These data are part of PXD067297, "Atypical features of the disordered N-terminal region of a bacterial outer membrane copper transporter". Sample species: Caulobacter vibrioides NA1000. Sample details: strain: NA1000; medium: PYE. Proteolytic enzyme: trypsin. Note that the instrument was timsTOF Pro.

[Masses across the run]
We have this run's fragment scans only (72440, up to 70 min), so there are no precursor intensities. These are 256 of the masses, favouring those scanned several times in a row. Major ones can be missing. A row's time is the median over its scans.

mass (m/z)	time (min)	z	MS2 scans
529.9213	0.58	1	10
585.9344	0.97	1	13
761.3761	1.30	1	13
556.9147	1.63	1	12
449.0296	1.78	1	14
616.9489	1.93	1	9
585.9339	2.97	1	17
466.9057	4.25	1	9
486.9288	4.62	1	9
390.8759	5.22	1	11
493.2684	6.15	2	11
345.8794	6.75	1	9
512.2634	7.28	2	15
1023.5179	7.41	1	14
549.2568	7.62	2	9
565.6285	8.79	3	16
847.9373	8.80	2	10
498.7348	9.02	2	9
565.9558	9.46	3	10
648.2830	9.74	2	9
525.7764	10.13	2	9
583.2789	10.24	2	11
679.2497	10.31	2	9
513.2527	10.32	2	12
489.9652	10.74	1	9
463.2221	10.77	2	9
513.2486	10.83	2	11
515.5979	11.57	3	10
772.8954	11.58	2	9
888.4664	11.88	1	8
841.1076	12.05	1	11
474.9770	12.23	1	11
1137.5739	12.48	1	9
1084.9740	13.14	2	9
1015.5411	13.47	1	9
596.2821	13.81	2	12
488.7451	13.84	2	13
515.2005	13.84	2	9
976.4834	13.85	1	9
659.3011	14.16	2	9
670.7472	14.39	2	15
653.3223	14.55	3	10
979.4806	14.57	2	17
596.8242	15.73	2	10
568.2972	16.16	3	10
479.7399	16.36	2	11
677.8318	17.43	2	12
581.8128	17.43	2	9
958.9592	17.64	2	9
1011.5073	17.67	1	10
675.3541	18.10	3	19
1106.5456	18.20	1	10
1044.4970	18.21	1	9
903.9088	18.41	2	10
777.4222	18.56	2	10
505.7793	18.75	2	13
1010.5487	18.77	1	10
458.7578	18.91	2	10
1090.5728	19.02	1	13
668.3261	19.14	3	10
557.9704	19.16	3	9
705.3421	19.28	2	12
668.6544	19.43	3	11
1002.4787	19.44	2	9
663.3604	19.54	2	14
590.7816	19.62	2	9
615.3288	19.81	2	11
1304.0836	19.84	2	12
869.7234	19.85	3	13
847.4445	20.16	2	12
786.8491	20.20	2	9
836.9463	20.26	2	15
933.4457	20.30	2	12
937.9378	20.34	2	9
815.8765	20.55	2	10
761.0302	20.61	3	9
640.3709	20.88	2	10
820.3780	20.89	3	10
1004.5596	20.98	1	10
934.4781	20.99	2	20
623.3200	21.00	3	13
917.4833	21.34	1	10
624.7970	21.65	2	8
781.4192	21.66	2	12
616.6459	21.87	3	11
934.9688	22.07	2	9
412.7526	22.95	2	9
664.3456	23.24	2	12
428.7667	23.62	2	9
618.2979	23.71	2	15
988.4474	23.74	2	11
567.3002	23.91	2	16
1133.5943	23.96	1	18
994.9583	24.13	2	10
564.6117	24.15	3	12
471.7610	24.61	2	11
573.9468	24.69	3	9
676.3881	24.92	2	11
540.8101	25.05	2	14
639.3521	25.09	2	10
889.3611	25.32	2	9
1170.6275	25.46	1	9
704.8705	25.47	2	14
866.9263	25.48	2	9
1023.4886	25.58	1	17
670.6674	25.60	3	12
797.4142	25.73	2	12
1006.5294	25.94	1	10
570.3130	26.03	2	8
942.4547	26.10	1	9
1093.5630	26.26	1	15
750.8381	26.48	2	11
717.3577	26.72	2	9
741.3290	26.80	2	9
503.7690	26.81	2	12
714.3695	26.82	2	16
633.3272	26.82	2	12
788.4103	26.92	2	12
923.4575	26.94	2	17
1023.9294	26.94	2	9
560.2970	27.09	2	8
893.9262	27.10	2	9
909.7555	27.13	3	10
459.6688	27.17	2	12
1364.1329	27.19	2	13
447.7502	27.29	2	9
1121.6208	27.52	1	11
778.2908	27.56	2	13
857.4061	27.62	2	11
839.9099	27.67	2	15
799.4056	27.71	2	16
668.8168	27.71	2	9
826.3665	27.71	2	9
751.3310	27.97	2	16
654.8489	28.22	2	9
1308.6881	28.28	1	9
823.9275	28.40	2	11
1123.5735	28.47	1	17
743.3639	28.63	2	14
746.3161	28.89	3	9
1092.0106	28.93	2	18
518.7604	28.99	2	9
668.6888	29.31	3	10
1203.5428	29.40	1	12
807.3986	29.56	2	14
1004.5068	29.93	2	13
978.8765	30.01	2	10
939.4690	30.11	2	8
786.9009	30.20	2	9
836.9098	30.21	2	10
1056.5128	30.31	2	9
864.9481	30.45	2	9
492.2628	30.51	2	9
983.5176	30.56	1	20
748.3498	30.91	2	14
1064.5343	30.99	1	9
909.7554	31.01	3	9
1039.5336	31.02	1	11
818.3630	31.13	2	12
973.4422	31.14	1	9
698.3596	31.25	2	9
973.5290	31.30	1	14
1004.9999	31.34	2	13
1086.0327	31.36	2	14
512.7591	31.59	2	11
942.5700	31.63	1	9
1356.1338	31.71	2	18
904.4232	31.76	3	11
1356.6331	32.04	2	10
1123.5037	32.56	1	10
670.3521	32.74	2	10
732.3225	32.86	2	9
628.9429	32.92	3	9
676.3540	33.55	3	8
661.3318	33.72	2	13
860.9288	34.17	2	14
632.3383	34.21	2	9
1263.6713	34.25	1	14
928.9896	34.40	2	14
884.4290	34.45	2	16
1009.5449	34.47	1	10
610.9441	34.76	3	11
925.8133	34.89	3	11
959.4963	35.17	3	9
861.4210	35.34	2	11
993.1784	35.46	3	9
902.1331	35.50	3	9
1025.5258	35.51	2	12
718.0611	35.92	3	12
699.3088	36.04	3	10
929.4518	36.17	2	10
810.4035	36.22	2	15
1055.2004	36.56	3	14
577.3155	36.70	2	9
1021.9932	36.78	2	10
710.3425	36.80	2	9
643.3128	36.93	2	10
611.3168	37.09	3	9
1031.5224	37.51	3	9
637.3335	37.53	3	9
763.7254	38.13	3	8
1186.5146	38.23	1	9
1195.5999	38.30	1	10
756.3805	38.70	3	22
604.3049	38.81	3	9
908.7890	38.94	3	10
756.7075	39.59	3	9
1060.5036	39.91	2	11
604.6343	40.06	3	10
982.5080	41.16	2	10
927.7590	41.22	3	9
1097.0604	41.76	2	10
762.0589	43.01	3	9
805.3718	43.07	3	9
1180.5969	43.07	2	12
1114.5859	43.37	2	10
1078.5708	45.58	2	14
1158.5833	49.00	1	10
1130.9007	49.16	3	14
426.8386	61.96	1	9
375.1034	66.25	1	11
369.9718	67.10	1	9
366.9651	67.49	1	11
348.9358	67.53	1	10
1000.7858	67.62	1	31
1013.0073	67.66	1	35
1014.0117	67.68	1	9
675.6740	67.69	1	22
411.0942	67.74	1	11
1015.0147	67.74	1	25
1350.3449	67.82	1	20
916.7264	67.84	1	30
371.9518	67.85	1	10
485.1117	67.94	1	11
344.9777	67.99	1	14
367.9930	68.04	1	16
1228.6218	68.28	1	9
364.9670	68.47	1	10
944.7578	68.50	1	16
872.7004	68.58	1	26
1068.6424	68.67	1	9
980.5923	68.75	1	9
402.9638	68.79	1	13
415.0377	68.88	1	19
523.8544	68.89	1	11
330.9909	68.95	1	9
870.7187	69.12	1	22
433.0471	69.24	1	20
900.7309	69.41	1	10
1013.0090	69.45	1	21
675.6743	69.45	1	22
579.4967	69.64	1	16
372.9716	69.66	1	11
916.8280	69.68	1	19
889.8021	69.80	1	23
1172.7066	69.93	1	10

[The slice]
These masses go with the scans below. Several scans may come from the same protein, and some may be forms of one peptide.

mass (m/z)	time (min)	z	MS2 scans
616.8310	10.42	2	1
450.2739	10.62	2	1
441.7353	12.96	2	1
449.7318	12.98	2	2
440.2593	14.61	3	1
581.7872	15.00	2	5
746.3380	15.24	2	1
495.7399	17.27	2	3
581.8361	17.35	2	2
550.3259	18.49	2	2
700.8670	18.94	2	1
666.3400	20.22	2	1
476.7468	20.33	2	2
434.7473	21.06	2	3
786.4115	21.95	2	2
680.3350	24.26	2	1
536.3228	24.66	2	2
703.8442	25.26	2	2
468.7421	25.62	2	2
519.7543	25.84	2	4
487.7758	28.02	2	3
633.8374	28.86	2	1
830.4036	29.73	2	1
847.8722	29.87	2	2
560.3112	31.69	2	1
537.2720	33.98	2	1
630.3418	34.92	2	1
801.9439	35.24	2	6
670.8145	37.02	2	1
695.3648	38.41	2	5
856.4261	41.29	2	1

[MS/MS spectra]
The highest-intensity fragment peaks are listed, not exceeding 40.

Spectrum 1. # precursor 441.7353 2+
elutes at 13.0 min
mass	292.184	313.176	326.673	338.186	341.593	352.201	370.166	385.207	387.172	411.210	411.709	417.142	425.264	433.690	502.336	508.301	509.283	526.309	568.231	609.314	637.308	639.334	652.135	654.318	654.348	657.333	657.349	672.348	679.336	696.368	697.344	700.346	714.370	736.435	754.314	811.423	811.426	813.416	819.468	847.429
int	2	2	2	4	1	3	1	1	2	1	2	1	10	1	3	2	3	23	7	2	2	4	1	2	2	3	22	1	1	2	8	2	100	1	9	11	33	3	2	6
Matched peaks: y3 +LHR (425.264), y4 +T (526.309), y5 +M (657.349), y6 +G (714.370), y7 +P (811.426), y4-H2O (508.301), y4-NH3 (509.283), y5-H2O (639.334), y6-NH3 (697.344), internal PGMT (387.172), internal PGMTLH (637.308)
Leading candidate: APGMTLHR, 99%

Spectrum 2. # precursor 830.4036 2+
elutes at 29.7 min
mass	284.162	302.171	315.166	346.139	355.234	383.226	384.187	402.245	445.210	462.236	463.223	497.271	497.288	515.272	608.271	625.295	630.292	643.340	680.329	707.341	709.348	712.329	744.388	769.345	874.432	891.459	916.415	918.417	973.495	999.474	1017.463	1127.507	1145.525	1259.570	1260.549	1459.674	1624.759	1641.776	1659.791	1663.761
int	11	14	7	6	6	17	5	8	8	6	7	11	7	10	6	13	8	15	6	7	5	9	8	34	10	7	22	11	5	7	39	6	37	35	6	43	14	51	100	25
Matched peaks: y4 (462.236), y5 +Y (625.295), y6 +S (712.329), y7 +G (769.345), y8 +F (916.415), y9 +T (1017.463), y10 +Q (1145.525), y11 +N (1259.570), y11(2+) (630.292), y13 +TV (1459.674), b3 +SLT (302.171), b6 +VNQ (643.340), b7 +T (744.388), b8 +F (891.459), y4-NH3 (445.210), y5-NH3 (608.271), y10-H2O (1127.507), b3-H2O (284.162), b4-H2O (383.226), b5-H2O (497.271), b8-NH3 (874.432), precursor (1659.791), internal TVN (315.166)
Leading candidate: SLTVNQTFGSYEASR, 99%

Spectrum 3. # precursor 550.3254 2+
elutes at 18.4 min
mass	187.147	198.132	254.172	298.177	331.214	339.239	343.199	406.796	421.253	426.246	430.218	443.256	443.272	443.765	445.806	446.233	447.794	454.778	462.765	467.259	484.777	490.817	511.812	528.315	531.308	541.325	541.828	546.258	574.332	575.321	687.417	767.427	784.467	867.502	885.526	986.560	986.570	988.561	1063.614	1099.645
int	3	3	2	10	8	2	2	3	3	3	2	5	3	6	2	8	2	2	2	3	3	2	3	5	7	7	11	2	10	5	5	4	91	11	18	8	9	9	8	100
Matched peaks: y3 +GVR (331.214), y4 +D (446.233), y5 +K (574.332), y6 +L (687.417), y7 +P (784.467), y8 +T (885.526), y8(2+) (443.256), y9 +T (986.560), y7-NH3 (767.427), y8-H2O (867.502), y9-H2O(2+) (484.777), b3-H2O (298.177), a2 (187.147), precursor-H2O(2+) (541.325), precursor (1099.645), internal PLK (339.239)
Leading candidate: LTTPLKDGVR, 99%

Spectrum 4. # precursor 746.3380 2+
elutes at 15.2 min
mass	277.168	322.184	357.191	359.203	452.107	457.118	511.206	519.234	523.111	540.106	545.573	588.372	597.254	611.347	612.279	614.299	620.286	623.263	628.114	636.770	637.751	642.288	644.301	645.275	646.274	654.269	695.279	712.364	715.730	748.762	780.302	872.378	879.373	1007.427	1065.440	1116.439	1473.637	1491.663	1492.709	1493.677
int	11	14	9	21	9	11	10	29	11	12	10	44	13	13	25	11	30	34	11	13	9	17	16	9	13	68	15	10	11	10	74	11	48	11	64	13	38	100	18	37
Matched peaks: y3 +PSR (359.203), y4 +C[Carbamidomethyl] (519.234), y5 +T (620.286), y6 +C[Carbamidomethyl] (780.302), y7 +V (879.373), y9 +GE (1065.440), y10(2+) +Q (597.254), y11(2+) +N (654.269), b7 (712.364), b8 +C[Carbamidomethyl] (872.378), y11-H2O(2+) (645.275), b10-NH3 (1116.439), precursor (1491.663)
Leading candidate: ALNQGEVC[Carbamidomethyl]TC[Carbamidomethyl]PSR, 99%

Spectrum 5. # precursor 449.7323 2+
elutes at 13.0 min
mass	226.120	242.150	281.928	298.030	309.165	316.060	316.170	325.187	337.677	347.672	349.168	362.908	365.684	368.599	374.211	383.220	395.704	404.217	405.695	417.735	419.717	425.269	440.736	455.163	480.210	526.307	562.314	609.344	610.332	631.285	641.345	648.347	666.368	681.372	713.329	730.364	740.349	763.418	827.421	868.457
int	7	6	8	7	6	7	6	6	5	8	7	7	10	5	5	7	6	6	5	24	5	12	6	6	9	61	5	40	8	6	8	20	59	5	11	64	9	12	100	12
Relative to scan 1, the neutral mass is about 15.99 Da heavier. The peaks in common include that scan's y3 and y4. Moved by the same mass: that scan's y6 to 730.364, y7 to 827.421.
Matched peaks: y3 +LHR (425.269), y4 +T (526.307), y6 +GM[Oxidation] (730.364), y6(2+) (365.684), y7 +P (827.421), b3 +APG (226.120), y5-CH4SO (609.344), y6-CH4SO (666.368), y6-NH3 (713.329), y7-CH4SO (763.418), y7-NH3(2+) (405.695), precursor-CH4SO(2+) (417.735)
Leading candidate: APGM[Oxidation]TLHR, 98%

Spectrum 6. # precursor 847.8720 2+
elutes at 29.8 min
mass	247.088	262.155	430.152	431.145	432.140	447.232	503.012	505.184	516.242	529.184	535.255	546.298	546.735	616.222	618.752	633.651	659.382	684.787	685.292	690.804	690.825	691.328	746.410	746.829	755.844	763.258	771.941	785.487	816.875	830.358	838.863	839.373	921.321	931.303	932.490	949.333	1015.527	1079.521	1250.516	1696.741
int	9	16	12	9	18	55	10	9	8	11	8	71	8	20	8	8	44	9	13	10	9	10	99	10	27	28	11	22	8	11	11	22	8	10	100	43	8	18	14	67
Matched peaks: y2 +SR (262.155), y4 +NA (447.232), y5 +V (546.298), y6 +I (659.382), y7 +S (746.410), y8 +W (932.490), y9 +M[Oxidation] (1079.521), b4 (431.145), b6 +GQ (616.222), b7 +M[Oxidation] (763.258), b8 +W (949.333), y9-CH4SO (1015.527), precursor-H2O(2+) (838.863), precursor-NH3(2+) (839.373), internal EDGQ (430.152)
Leading candidate: ADEDGQM[Oxidation]WSIVNASR, 99%

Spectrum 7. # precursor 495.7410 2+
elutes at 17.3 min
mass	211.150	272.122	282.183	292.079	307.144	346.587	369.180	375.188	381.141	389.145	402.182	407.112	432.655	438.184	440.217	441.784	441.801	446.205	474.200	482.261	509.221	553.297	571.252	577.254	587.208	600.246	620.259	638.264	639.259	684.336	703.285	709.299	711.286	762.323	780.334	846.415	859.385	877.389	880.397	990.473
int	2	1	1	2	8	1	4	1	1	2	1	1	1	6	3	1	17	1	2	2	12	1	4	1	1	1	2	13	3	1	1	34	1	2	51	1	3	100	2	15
Matched peaks: y2 +C[Carbamidomethyl]K (307.144), y3 +M (438.184), y4 +A (509.221), y5 +E (638.264), y6 +A (709.299), y7 +A (780.334), y8 +P (877.389), b3 +LPA (282.183), b5 +AE (482.261), b6 +A (553.297), b7 +M (684.336), y5-H2O (620.259), y7-H2O (762.323), y8-H2O (859.385), precursor (990.473), internal AAE (272.122), internal MC[Carbamidomethyl] (292.079), internal PAAEAM (571.252)
Leading candidate: LPAAEAMC[Carbamidomethyl]K, 99%

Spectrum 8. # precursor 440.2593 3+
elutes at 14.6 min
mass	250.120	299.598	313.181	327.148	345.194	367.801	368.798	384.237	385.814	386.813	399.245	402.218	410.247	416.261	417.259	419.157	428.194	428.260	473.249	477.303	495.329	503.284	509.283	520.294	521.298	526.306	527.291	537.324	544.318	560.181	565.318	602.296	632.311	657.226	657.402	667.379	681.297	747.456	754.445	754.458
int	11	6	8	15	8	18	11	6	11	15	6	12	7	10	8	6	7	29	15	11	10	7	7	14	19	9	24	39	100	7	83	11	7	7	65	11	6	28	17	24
Matched peaks: y4 (416.261), y5 +Q (544.318), y6 +I (657.402), y7 +P (754.458), b4 (428.260), b5 +H (565.318), y5-NH3 (527.291), b4-H2O (410.247), a5 (537.324)
Leading candidate: RVATHPIQALGR, 90%

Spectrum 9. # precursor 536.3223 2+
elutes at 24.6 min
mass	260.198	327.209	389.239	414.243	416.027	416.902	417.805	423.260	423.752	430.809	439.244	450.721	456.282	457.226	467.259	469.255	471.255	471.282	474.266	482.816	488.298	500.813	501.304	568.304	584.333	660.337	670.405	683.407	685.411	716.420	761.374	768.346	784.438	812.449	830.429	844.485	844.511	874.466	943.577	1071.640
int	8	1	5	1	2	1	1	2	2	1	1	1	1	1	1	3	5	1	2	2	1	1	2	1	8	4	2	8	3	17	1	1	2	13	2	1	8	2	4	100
Matched peaks: y2 +IK (260.198), y3 +E (389.239), y6 +DIV (716.420), y7 +K (844.511), y8 +V (943.577), y9(2+) +G (500.813), b5 (471.255), b6 +I (584.333), b7 +V (683.407), b8 +E (812.449), y4-NH3 (471.282), y7-NH3(2+) (414.243), precursor (1071.640), internal VKDI (456.282), internal DIVE (457.226)
Leading candidate: AGVKDIVEIK, 99%

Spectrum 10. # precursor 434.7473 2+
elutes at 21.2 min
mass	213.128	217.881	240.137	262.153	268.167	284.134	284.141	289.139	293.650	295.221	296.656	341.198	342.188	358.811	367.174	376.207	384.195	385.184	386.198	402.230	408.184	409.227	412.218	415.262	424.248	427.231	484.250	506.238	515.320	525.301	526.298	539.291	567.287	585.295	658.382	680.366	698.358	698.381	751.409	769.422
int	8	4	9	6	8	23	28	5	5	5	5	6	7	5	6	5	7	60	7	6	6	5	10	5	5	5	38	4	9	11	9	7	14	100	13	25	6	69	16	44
Matched peaks: y3 +GAH (284.134), y4 +T (385.184), y5 +V (484.250), y6 +T (585.295), y7 +L (698.381), y8 +A (769.422), y4-H2O (367.174), y6-H2O (567.287), y7-H2O (680.366), y8-H2O (751.409), y8-H2O(2+) (376.207)
Leading candidate: VALTVTGAH, 99%

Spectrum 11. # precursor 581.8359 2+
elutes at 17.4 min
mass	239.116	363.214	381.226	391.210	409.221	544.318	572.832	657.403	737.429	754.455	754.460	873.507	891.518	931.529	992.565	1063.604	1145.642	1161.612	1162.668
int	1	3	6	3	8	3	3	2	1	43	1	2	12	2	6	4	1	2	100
Relative to scan 8, this peptide measures about 156.10 Da lighter. The peaks in common include scan 8's y5, y6 and y7. Shifted by that mass: that scan's b5 to 409.221 (b4 here).
Matched peaks: y5 (544.318), y6 +I (657.403), y7 +P (754.455), y8 +H (891.518), y9 +T (992.565), y10 +A (1063.604), b4 (409.221), b9 (931.529), y7-NH3 (737.429), b4-H2O (391.210), a4 (381.226), precursor-H2O(2+) (572.832), precursor (1162.668), internal TH (239.116)
Leading candidate: VATHPIQALGR, 99%

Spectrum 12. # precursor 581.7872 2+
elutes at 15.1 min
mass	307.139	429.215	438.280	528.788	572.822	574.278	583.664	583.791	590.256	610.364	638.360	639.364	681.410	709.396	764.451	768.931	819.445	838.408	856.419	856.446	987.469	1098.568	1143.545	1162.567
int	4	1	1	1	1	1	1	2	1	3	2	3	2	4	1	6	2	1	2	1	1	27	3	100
Matched peaks: y2 +C[Carbamidomethyl]K (307.139), b4 (438.280), b6 +AE (638.360), b7 +A (709.396), y5-CH4SO (590.256), a6 (610.364), precursor (1162.567)
Leading candidate: RLPAAEAM[Oxidation]C[Carbamidomethyl]K, 90%

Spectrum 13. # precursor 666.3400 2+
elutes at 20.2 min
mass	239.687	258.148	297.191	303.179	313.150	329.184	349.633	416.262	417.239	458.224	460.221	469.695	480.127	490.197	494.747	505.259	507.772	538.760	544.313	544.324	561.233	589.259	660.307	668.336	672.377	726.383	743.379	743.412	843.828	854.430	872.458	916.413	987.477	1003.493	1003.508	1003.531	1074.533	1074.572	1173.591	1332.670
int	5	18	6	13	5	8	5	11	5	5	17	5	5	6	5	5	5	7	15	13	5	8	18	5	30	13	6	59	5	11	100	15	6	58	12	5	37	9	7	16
Matched peaks: y2 +QR (303.179), y3 +I (416.262), y4 +Q (544.324), y5 +Q (672.377), y6 +A (743.412), y7 +E (872.458), y8 +M (1003.493), y9 +A (1074.533), y10 +V (1173.591), b3 +SAV (258.148), b4 +A (329.184), b5 +M (460.221), b6 +E (589.259), b7 +A (660.307), b9 +QQ (916.413), y6-NH3 (726.383)
Leading candidate: SAVAMEAQQIQR, 99%

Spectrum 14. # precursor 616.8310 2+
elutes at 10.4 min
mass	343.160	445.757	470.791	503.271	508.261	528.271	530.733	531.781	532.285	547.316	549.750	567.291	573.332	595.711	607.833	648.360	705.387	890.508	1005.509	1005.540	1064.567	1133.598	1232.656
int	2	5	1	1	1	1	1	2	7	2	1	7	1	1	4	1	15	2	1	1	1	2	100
Matched peaks: y5 (547.316), y6 +T (648.360), y7 +G (705.387), y9 +GK (890.508), y9(2+) (445.757), y10 +D (1005.540), y10(2+) (503.271), y11(2+) +G (531.781), y12 +A (1133.598), y12(2+) (567.291), b4 (343.160), b6 +GK (528.271), precursor-H2O(2+) (607.833), precursor (1232.656)
Leading candidate: VAGDGKGTTLTGR, 99%

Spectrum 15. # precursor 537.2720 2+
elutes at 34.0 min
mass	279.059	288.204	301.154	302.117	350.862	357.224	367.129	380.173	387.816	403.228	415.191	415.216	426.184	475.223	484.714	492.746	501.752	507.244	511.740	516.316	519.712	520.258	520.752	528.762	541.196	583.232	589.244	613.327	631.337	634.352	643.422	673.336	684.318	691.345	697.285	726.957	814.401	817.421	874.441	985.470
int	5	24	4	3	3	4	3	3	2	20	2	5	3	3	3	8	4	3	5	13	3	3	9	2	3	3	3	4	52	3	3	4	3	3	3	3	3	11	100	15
Matched peaks: y2 +LR (288.204), y3 +D (403.228), y4 +I (516.316), y5 +D (631.337), y6 +W (817.421), y7 +G (874.441), y8(2+) +Q (501.752), y5-H2O (613.327), y8-NH3 (985.470), y8-H2O(2+) (492.746), b4-NH3 (426.184), b5-NH3 (541.196), precursor-NH3(2+) (528.762)
Leading candidate: AQGWDIDLR, 99%

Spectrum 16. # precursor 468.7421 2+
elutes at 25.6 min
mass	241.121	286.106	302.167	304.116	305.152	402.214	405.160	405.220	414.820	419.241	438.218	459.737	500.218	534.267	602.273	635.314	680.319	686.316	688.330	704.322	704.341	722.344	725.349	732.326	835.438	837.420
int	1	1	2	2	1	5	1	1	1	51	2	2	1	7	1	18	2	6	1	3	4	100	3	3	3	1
Matched peaks: y3 +PFR (419.241), y4 +D (534.267), y5 +T (635.314), y6 +S (722.344), y7 +L (835.438), b3 +TLS (302.167), y3-NH3 (402.214), y6-H2O (704.341), precursor-H2O(2+) (459.737), internal STD-H2O (286.106), internal STD (304.116)
Leading candidate: TLSTDPFR, 99%

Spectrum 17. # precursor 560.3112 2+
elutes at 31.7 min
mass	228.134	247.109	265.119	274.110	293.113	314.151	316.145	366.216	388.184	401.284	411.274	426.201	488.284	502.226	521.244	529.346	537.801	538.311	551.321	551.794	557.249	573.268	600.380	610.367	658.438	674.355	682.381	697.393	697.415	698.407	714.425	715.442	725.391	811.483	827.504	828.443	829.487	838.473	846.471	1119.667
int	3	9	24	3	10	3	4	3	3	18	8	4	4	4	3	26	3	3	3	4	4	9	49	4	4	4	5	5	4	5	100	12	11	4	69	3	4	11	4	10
Matched peaks: y3 +ILR (401.284), y4 +Q (529.346), y5 +A (600.380), y6 +N (714.425), y7 +L (827.504), b2 +EY (293.113), y6-NH3 (697.393), b3-H2O (388.184), b4-H2O (502.226), b5-H2O (573.268), a2 (265.119), precursor-NH3(2+) (551.794), internal LN (228.134)
Leading candidate: EYLNAQILR, 99%

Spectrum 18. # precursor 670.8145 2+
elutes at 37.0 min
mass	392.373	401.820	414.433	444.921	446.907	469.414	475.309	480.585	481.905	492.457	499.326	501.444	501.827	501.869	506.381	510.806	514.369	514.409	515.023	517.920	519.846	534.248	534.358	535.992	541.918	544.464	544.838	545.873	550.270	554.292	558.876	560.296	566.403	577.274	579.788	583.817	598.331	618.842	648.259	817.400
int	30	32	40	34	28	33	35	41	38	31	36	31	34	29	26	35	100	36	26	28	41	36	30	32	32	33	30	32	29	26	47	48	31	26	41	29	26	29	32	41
Matched peaks: none
Leading candidate: unknown

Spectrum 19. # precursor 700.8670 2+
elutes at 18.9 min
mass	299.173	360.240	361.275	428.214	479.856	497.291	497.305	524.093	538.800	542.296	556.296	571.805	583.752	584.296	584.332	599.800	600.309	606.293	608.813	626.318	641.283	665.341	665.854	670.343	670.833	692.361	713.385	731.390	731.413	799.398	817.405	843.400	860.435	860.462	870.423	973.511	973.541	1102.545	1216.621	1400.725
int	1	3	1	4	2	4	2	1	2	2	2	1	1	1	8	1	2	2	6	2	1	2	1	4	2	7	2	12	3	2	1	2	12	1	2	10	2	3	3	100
Matched peaks: y2 +K[Carbamidomethyl]R (360.240), y3 +H (497.291), y4 +S (584.332), y5 +F (731.390), y6 +E (860.435), y7 +L (973.511), y8 +E (1102.545), y9 +N (1216.621), y9(2+) (608.813), y10(2+) +L (665.341), b3 +ALN (299.173), b4 +E (428.214), b6 +LE (670.343), b7 +F (817.405), y5-H2O (713.385), y6-NH3 (843.400), y9-H2O(2+) (599.800), b7-H2O (799.398), precursor-NH3(2+) (692.361), precursor (1400.725)
Leading candidate: ALNELEFSHK[Carbamidomethyl]R, 70%

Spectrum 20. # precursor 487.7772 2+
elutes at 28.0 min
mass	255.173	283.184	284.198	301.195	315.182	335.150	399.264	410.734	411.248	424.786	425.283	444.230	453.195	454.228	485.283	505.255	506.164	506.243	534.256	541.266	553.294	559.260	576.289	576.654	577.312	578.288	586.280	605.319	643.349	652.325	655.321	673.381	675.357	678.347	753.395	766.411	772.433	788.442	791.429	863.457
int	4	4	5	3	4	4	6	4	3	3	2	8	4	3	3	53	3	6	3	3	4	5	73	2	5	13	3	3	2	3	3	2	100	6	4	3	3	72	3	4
Matched peaks: y2 +C[Carbamidomethyl]R (335.150), y4 +GL (505.255), y5 +A (576.289), y6 +V (675.357), y7 +L (788.442), b4 (399.264), y5-NH3 (559.260), internal LVA (284.198)
Leading candidate: SVLVAGLC[Carbamidomethyl]R, 99%

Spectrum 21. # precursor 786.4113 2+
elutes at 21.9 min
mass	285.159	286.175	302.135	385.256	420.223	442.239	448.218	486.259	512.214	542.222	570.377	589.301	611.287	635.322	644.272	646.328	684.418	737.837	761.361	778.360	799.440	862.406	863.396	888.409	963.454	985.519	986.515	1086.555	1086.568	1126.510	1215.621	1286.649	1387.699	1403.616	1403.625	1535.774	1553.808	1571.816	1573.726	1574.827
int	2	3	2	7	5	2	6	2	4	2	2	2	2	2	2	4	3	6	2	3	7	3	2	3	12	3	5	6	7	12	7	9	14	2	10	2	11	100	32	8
Matched peaks: y3 +PIR (385.256), y5 +GK (570.377), y6 +N (684.418), y7 +D (799.440), y8 +W (985.519), y9 +T (1086.568), y10 +E (1215.621), y11 +A (1286.649), y12 +T (1387.699), b3 +LAT (286.175), b5 +AE (486.259), b8 +TWD (888.409), y11-NH3(2+) (635.322), precursor (1571.816), internal TAE (302.135)
Leading candidate: LATAETWDNGKPIR, 99%

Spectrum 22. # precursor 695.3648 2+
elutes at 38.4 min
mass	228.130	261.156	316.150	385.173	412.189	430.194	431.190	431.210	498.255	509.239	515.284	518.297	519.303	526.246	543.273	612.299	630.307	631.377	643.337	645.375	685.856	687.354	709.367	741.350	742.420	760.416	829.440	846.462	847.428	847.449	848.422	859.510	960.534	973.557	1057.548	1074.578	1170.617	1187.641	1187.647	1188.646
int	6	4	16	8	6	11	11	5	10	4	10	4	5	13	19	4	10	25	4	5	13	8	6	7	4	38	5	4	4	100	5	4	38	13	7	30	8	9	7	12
Matched peaks: none
Leading candidate: unknown

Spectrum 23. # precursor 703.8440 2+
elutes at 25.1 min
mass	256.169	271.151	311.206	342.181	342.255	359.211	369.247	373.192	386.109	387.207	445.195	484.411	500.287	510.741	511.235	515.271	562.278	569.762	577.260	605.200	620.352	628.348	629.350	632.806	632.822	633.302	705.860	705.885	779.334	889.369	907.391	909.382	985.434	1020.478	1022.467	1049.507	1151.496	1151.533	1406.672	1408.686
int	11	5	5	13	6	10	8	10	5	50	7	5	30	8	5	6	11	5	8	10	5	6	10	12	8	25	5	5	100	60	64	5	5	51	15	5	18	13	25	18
Matched peaks: y6 (562.278), y8 +GC[Carbamidomethyl] (779.334), y9 +Q (907.391), y10 +I (1020.478), y10(2+) (510.741), y11 +M (1151.533), y12(2+) +L (632.806), b3 +AAL (256.169), b4 +M (387.207), b5 +I (500.287), b6 +Q (628.348), y9-H2O(2+) (445.195), a4 (359.211), precursor (1406.672), internal MIQ (373.192)
Leading candidate: AALMIQGC[Carbamidomethyl]GSDVGK, 90%

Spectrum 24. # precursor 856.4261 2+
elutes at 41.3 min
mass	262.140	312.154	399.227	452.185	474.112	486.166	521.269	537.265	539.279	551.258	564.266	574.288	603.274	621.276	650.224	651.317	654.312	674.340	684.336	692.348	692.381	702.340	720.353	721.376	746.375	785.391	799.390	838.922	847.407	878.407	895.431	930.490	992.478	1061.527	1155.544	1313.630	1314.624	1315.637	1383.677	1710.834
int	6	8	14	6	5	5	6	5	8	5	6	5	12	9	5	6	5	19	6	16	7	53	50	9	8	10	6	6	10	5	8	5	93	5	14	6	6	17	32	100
Matched peaks: y2 +DK (262.140), y4 +FQ (537.265), y5 +N (651.317), y7 +PF (895.431), y8 +P (992.478), y9 +Y (1155.544), y11 +GT (1313.630), b4 (399.227), b7 +GTY (720.353), b10 +PPF (1061.527), y7-NH3 (878.407), b6-H2O (539.279), b7-H2O (702.340), b8-H2O (799.390), precursor-H2O(2+) (847.407), y11 13C (1314.624)
Leading candidate: VGLEGTYPPFNFQDK, 90%

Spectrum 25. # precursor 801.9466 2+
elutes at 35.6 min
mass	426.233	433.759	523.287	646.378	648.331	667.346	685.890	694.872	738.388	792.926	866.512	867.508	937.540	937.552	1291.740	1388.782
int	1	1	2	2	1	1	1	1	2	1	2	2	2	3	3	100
Matched peaks: none
Leading candidate: none found

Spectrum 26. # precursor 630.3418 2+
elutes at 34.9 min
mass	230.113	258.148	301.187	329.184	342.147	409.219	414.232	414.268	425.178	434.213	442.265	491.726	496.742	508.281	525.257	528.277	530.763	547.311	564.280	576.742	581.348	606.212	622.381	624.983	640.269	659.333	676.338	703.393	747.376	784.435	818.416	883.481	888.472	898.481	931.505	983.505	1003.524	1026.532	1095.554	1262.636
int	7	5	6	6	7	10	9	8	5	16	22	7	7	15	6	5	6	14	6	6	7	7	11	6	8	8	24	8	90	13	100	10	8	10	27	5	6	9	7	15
Matched peaks: y4 (434.213), y5 +I (547.311), y6 +E (676.338), y7 +A (747.376), y8 +A (818.416), y9 +I (931.505), b3 +VSA (258.148), b4 +A (329.184), b5 +I (442.265), b10 (883.481), y11-H2O(2+) (528.277), a4 (301.187), a5 (414.268), internal SAA (230.113)
Leading candidate: VSAAIAAEIGAMR, 99%

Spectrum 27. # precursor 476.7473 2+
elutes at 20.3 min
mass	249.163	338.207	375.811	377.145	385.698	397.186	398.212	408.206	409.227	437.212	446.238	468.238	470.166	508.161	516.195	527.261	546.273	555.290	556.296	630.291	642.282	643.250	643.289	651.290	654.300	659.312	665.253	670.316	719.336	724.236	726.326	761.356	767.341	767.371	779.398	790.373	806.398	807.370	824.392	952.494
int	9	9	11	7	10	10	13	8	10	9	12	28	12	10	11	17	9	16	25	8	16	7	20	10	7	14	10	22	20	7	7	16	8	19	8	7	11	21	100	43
Matched peaks: y4 (555.290), y5 +D (670.316), y6 +P (767.371), y7 +G (824.392), b6 (659.312), y7-NH3 (807.370), b5-H2O (527.261), b6-NH3 (642.282), precursor-NH3(2+) (468.238), internal DFN (377.145)
Leading candidate: KGPDFNFK, 99%

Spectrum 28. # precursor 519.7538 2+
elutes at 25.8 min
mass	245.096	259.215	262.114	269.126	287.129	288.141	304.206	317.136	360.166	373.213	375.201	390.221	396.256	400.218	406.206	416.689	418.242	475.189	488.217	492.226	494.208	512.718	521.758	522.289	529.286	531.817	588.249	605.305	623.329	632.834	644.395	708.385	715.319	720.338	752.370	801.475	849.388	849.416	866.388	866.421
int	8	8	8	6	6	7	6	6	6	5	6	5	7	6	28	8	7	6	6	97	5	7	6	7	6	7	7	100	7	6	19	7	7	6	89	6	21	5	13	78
Matched peaks: y4 (492.226), y5 +I (605.305), y6 +F (752.370), y7 +N (866.421), y4-NH3 (475.189), y7-NH3 (849.388), b3-H2O (269.126), b5-H2O (529.286), internal NFI (375.201)
Leading candidate: TANFIGMER, 99%

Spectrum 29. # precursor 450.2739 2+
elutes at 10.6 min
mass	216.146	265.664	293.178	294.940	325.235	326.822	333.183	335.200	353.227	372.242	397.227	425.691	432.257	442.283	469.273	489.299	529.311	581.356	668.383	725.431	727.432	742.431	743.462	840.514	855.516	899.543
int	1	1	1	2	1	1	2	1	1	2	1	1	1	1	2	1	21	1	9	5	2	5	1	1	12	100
Matched peaks: y3 +TGR (333.183), y4 +V (432.257), y5 +P (529.311), b7 (725.431), y6-NH3 (668.383), b3-H2O (353.227), precursor (899.543)
Leading candidate: TLRPVTGR, 99%

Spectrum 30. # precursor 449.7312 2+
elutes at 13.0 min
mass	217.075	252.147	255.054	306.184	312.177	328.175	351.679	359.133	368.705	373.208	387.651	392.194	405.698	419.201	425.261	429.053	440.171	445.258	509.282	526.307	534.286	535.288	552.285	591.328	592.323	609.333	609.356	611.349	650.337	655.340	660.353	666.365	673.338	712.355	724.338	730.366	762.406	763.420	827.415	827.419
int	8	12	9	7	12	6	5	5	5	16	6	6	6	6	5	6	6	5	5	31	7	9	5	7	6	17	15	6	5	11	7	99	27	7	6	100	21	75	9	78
Same precursor as scan 5 and at about the same time. Recurring here: that scan's y3, y4, y6 and y7.
Matched peaks: y2 +HR (312.177), y3 +L (425.261), y4 +T (526.307), y5 +M[Oxidation] (673.338), y6 +G (730.366), y7 +P (827.419), b7 (724.338), y4-NH3 (509.282), y5-H2O (655.340), y5-H2O(2+) (328.175), y6-CH4SO (666.365), y6-H2O (712.355), y7-CH4SO (763.420), y7-NH3(2+) (405.698)
Leading candidate: APGM[Oxidation]TLHR, 99%

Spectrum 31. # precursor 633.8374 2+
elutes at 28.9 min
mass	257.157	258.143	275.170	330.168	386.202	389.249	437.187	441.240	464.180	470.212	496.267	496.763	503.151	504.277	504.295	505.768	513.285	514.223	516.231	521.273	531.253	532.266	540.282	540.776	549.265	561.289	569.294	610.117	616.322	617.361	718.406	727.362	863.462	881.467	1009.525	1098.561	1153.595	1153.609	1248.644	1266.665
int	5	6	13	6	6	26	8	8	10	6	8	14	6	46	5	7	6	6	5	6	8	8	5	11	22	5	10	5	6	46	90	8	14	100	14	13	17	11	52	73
Matched peaks: y3 +TLR (389.249), y4 +D (504.277), y5 +I (617.361), y6 +T (718.406), y7 +Y (881.467), y7(2+) (441.240), y8 +Q (1009.525), y10 +GS (1153.595), b3 +LGS (258.143), b4 +Q (386.202), b5 +Y (549.265), y7-H2O (863.462), y8-H2O(2+) (496.267), b5-H2O (531.253), a5 (521.273), precursor (1266.665)
Leading candidate: LGSQYTIDTLR, 99%

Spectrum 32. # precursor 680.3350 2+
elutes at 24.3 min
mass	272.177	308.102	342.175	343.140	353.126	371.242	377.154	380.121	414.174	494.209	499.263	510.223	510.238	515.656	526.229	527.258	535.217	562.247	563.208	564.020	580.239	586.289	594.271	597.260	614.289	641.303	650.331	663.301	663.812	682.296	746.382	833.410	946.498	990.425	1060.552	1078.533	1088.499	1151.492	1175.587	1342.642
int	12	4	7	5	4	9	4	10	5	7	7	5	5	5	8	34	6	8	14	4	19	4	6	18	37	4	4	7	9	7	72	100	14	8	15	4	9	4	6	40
Matched peaks: y2 +PR (272.177), y3 +V (371.242), y6 +PYD (746.382), y7 +S (833.410), y8 +L (946.498), y9 +N (1060.552), b4 (414.174), b5 +L (527.258), b6 +S (614.289), b10 (1088.499), b5-NH3 (510.223), b6-NH3 (597.260), a5 (499.263), internal NNL (342.175)
Leading candidate: ANNNLSPYDVPR, 99%

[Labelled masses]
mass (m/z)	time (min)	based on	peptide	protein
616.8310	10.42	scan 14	VAGDGKGTTLTGR	DUF2490 domain-containing protein (A0A0H3C723)
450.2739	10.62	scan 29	TLRPVTGR	cobQ
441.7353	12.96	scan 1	APGMTLHR	coxA
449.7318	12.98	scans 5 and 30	APGM[Oxidation]TLHR	coxA
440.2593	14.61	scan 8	RVATHPIQALGR	Organic solvent resistance transport system permease (A0A0H3CEF2)
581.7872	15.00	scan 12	RLPAAEAM[Oxidation]C[Carbamidomethyl]K	rplV
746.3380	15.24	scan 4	ALNQGEVC[Carbamidomethyl]TC[Carbamidomethyl]PSR	Aldehyde dehydrogenase (A0A0H3CCV8)
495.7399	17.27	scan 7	LPAAEAMC[Carbamidomethyl]K	rplV
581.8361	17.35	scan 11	VATHPIQALGR	Organic solvent resistance transport system permease (A0A0H3CEF2)
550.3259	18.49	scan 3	LTTPLKDGVR	DUF2490 domain-containing protein (A0A0H3C723)
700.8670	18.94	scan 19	ALNELEFSHK[Carbamidomethyl]R (uncertain)	rplV, if the peptide is right
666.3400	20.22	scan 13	SAVAMEAQQIQR	TonB-dependent receptor (A0A0H3C4J3)
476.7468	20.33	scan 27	KGPDFNFK	Phosphate-binding protein (A0A0H3C9T4)
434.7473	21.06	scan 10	VALTVTGAH	Succinate dehydrogenase hydrophobic membrane anchor subunit (A0A0H3CDM8)
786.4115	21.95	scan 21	LATAETWDNGKPIR	Aldehyde dehydrogenase (A0A0H3CCV8)
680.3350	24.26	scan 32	ANNNLSPYDVPR	TonB-dependent receptor (A0A0H3C4J3)
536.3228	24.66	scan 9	AGVKDIVEIK	Phosphate-binding protein (A0A0H3C9T4)
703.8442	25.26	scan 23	AALMIQGC[Carbamidomethyl]GSDVGK	cobQ
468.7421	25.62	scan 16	TLSTDPFR	Organic solvent resistance transport system permease (A0A0H3CEF2)
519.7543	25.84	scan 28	TANFIGMER	ntrX
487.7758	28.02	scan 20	SVLVAGLC[Carbamidomethyl]R	cobQ
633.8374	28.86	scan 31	LGSQYTIDTLR	nadD
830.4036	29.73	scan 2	SLTVNQTFGSYEASR	TonB-dependent receptor (A0A0H3C4J3)
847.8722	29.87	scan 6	ADEDGQM[Oxidation]WSIVNASR	DUF2490 domain-containing protein (A0A0H3C723)
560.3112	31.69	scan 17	EYLNAQILR	ntrX
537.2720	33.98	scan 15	AQGWDIDLR	cobQ
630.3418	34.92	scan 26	VSAAIAAEIGAMR	Organic solvent resistance transport system permease (A0A0H3CEF2)
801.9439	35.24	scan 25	unlabelled	-
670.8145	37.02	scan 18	unlabelled	-
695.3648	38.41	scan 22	unlabelled	-
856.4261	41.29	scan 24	VGLEGTYPPFNFQDK	Cystine-binding protein (A0A0H3C890)

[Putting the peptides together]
- Scans 2, 13 and 32: 3 peptides of TonB-dependent receptor (CCNA_00759, A0A0H3C4J3). These scans cover residues 62-73, 184-198 and 450-461 of its 824 residues.
- Scans 3, 6 and 14: 3 peptides of DUF2490 domain-containing protein (CCNA_01347, A0A0H3C723). These scans cover residues 40-54, 126-138 and 162-171 of its 241 residues.
- Scans 4 and 21: 2 peptides of Aldehyde dehydrogenase (CCNA_03695, A0A0H3CCV8). These scans cover residues 98-111 and 294-306 of its 506 residues.
- Scans 7 and 12: 2 peptides of Large ribosomal subunit protein uL22 (rplV, Q9A8U8). These scans cover residues 9-18 of its 126 residues. Scan 19 may belong here too.
- Scans 8, 11, 16 and 26: 4 peptides of Organic solvent resistance transport system permease (CCNA_03809, A0A0H3CEF2). These scans cover residues 9-20, 121-133 and 143-150 of its 269 residues.
- Scans 9 and 27: 2 peptides of Phosphate-binding protein (CCNA_01583, A0A0H3C9T4). These scans cover residues 98-107 and 120-127 of its 346 residues.
- Scans 15, 20, 23 and 29: 4 peptides of Cobyric acid synthase (cobQ, A0A0H3C8A6). These scans cover residues 2-24, 311-319 and 372-379 of its 484 residues.
- Scans 17 and 28: 2 peptides of Nitrogen assimilation regulatory protein ntrX (ntrX, A0A0H3C963). These scans cover residues 417-425 and 433-441 of its 462 residues.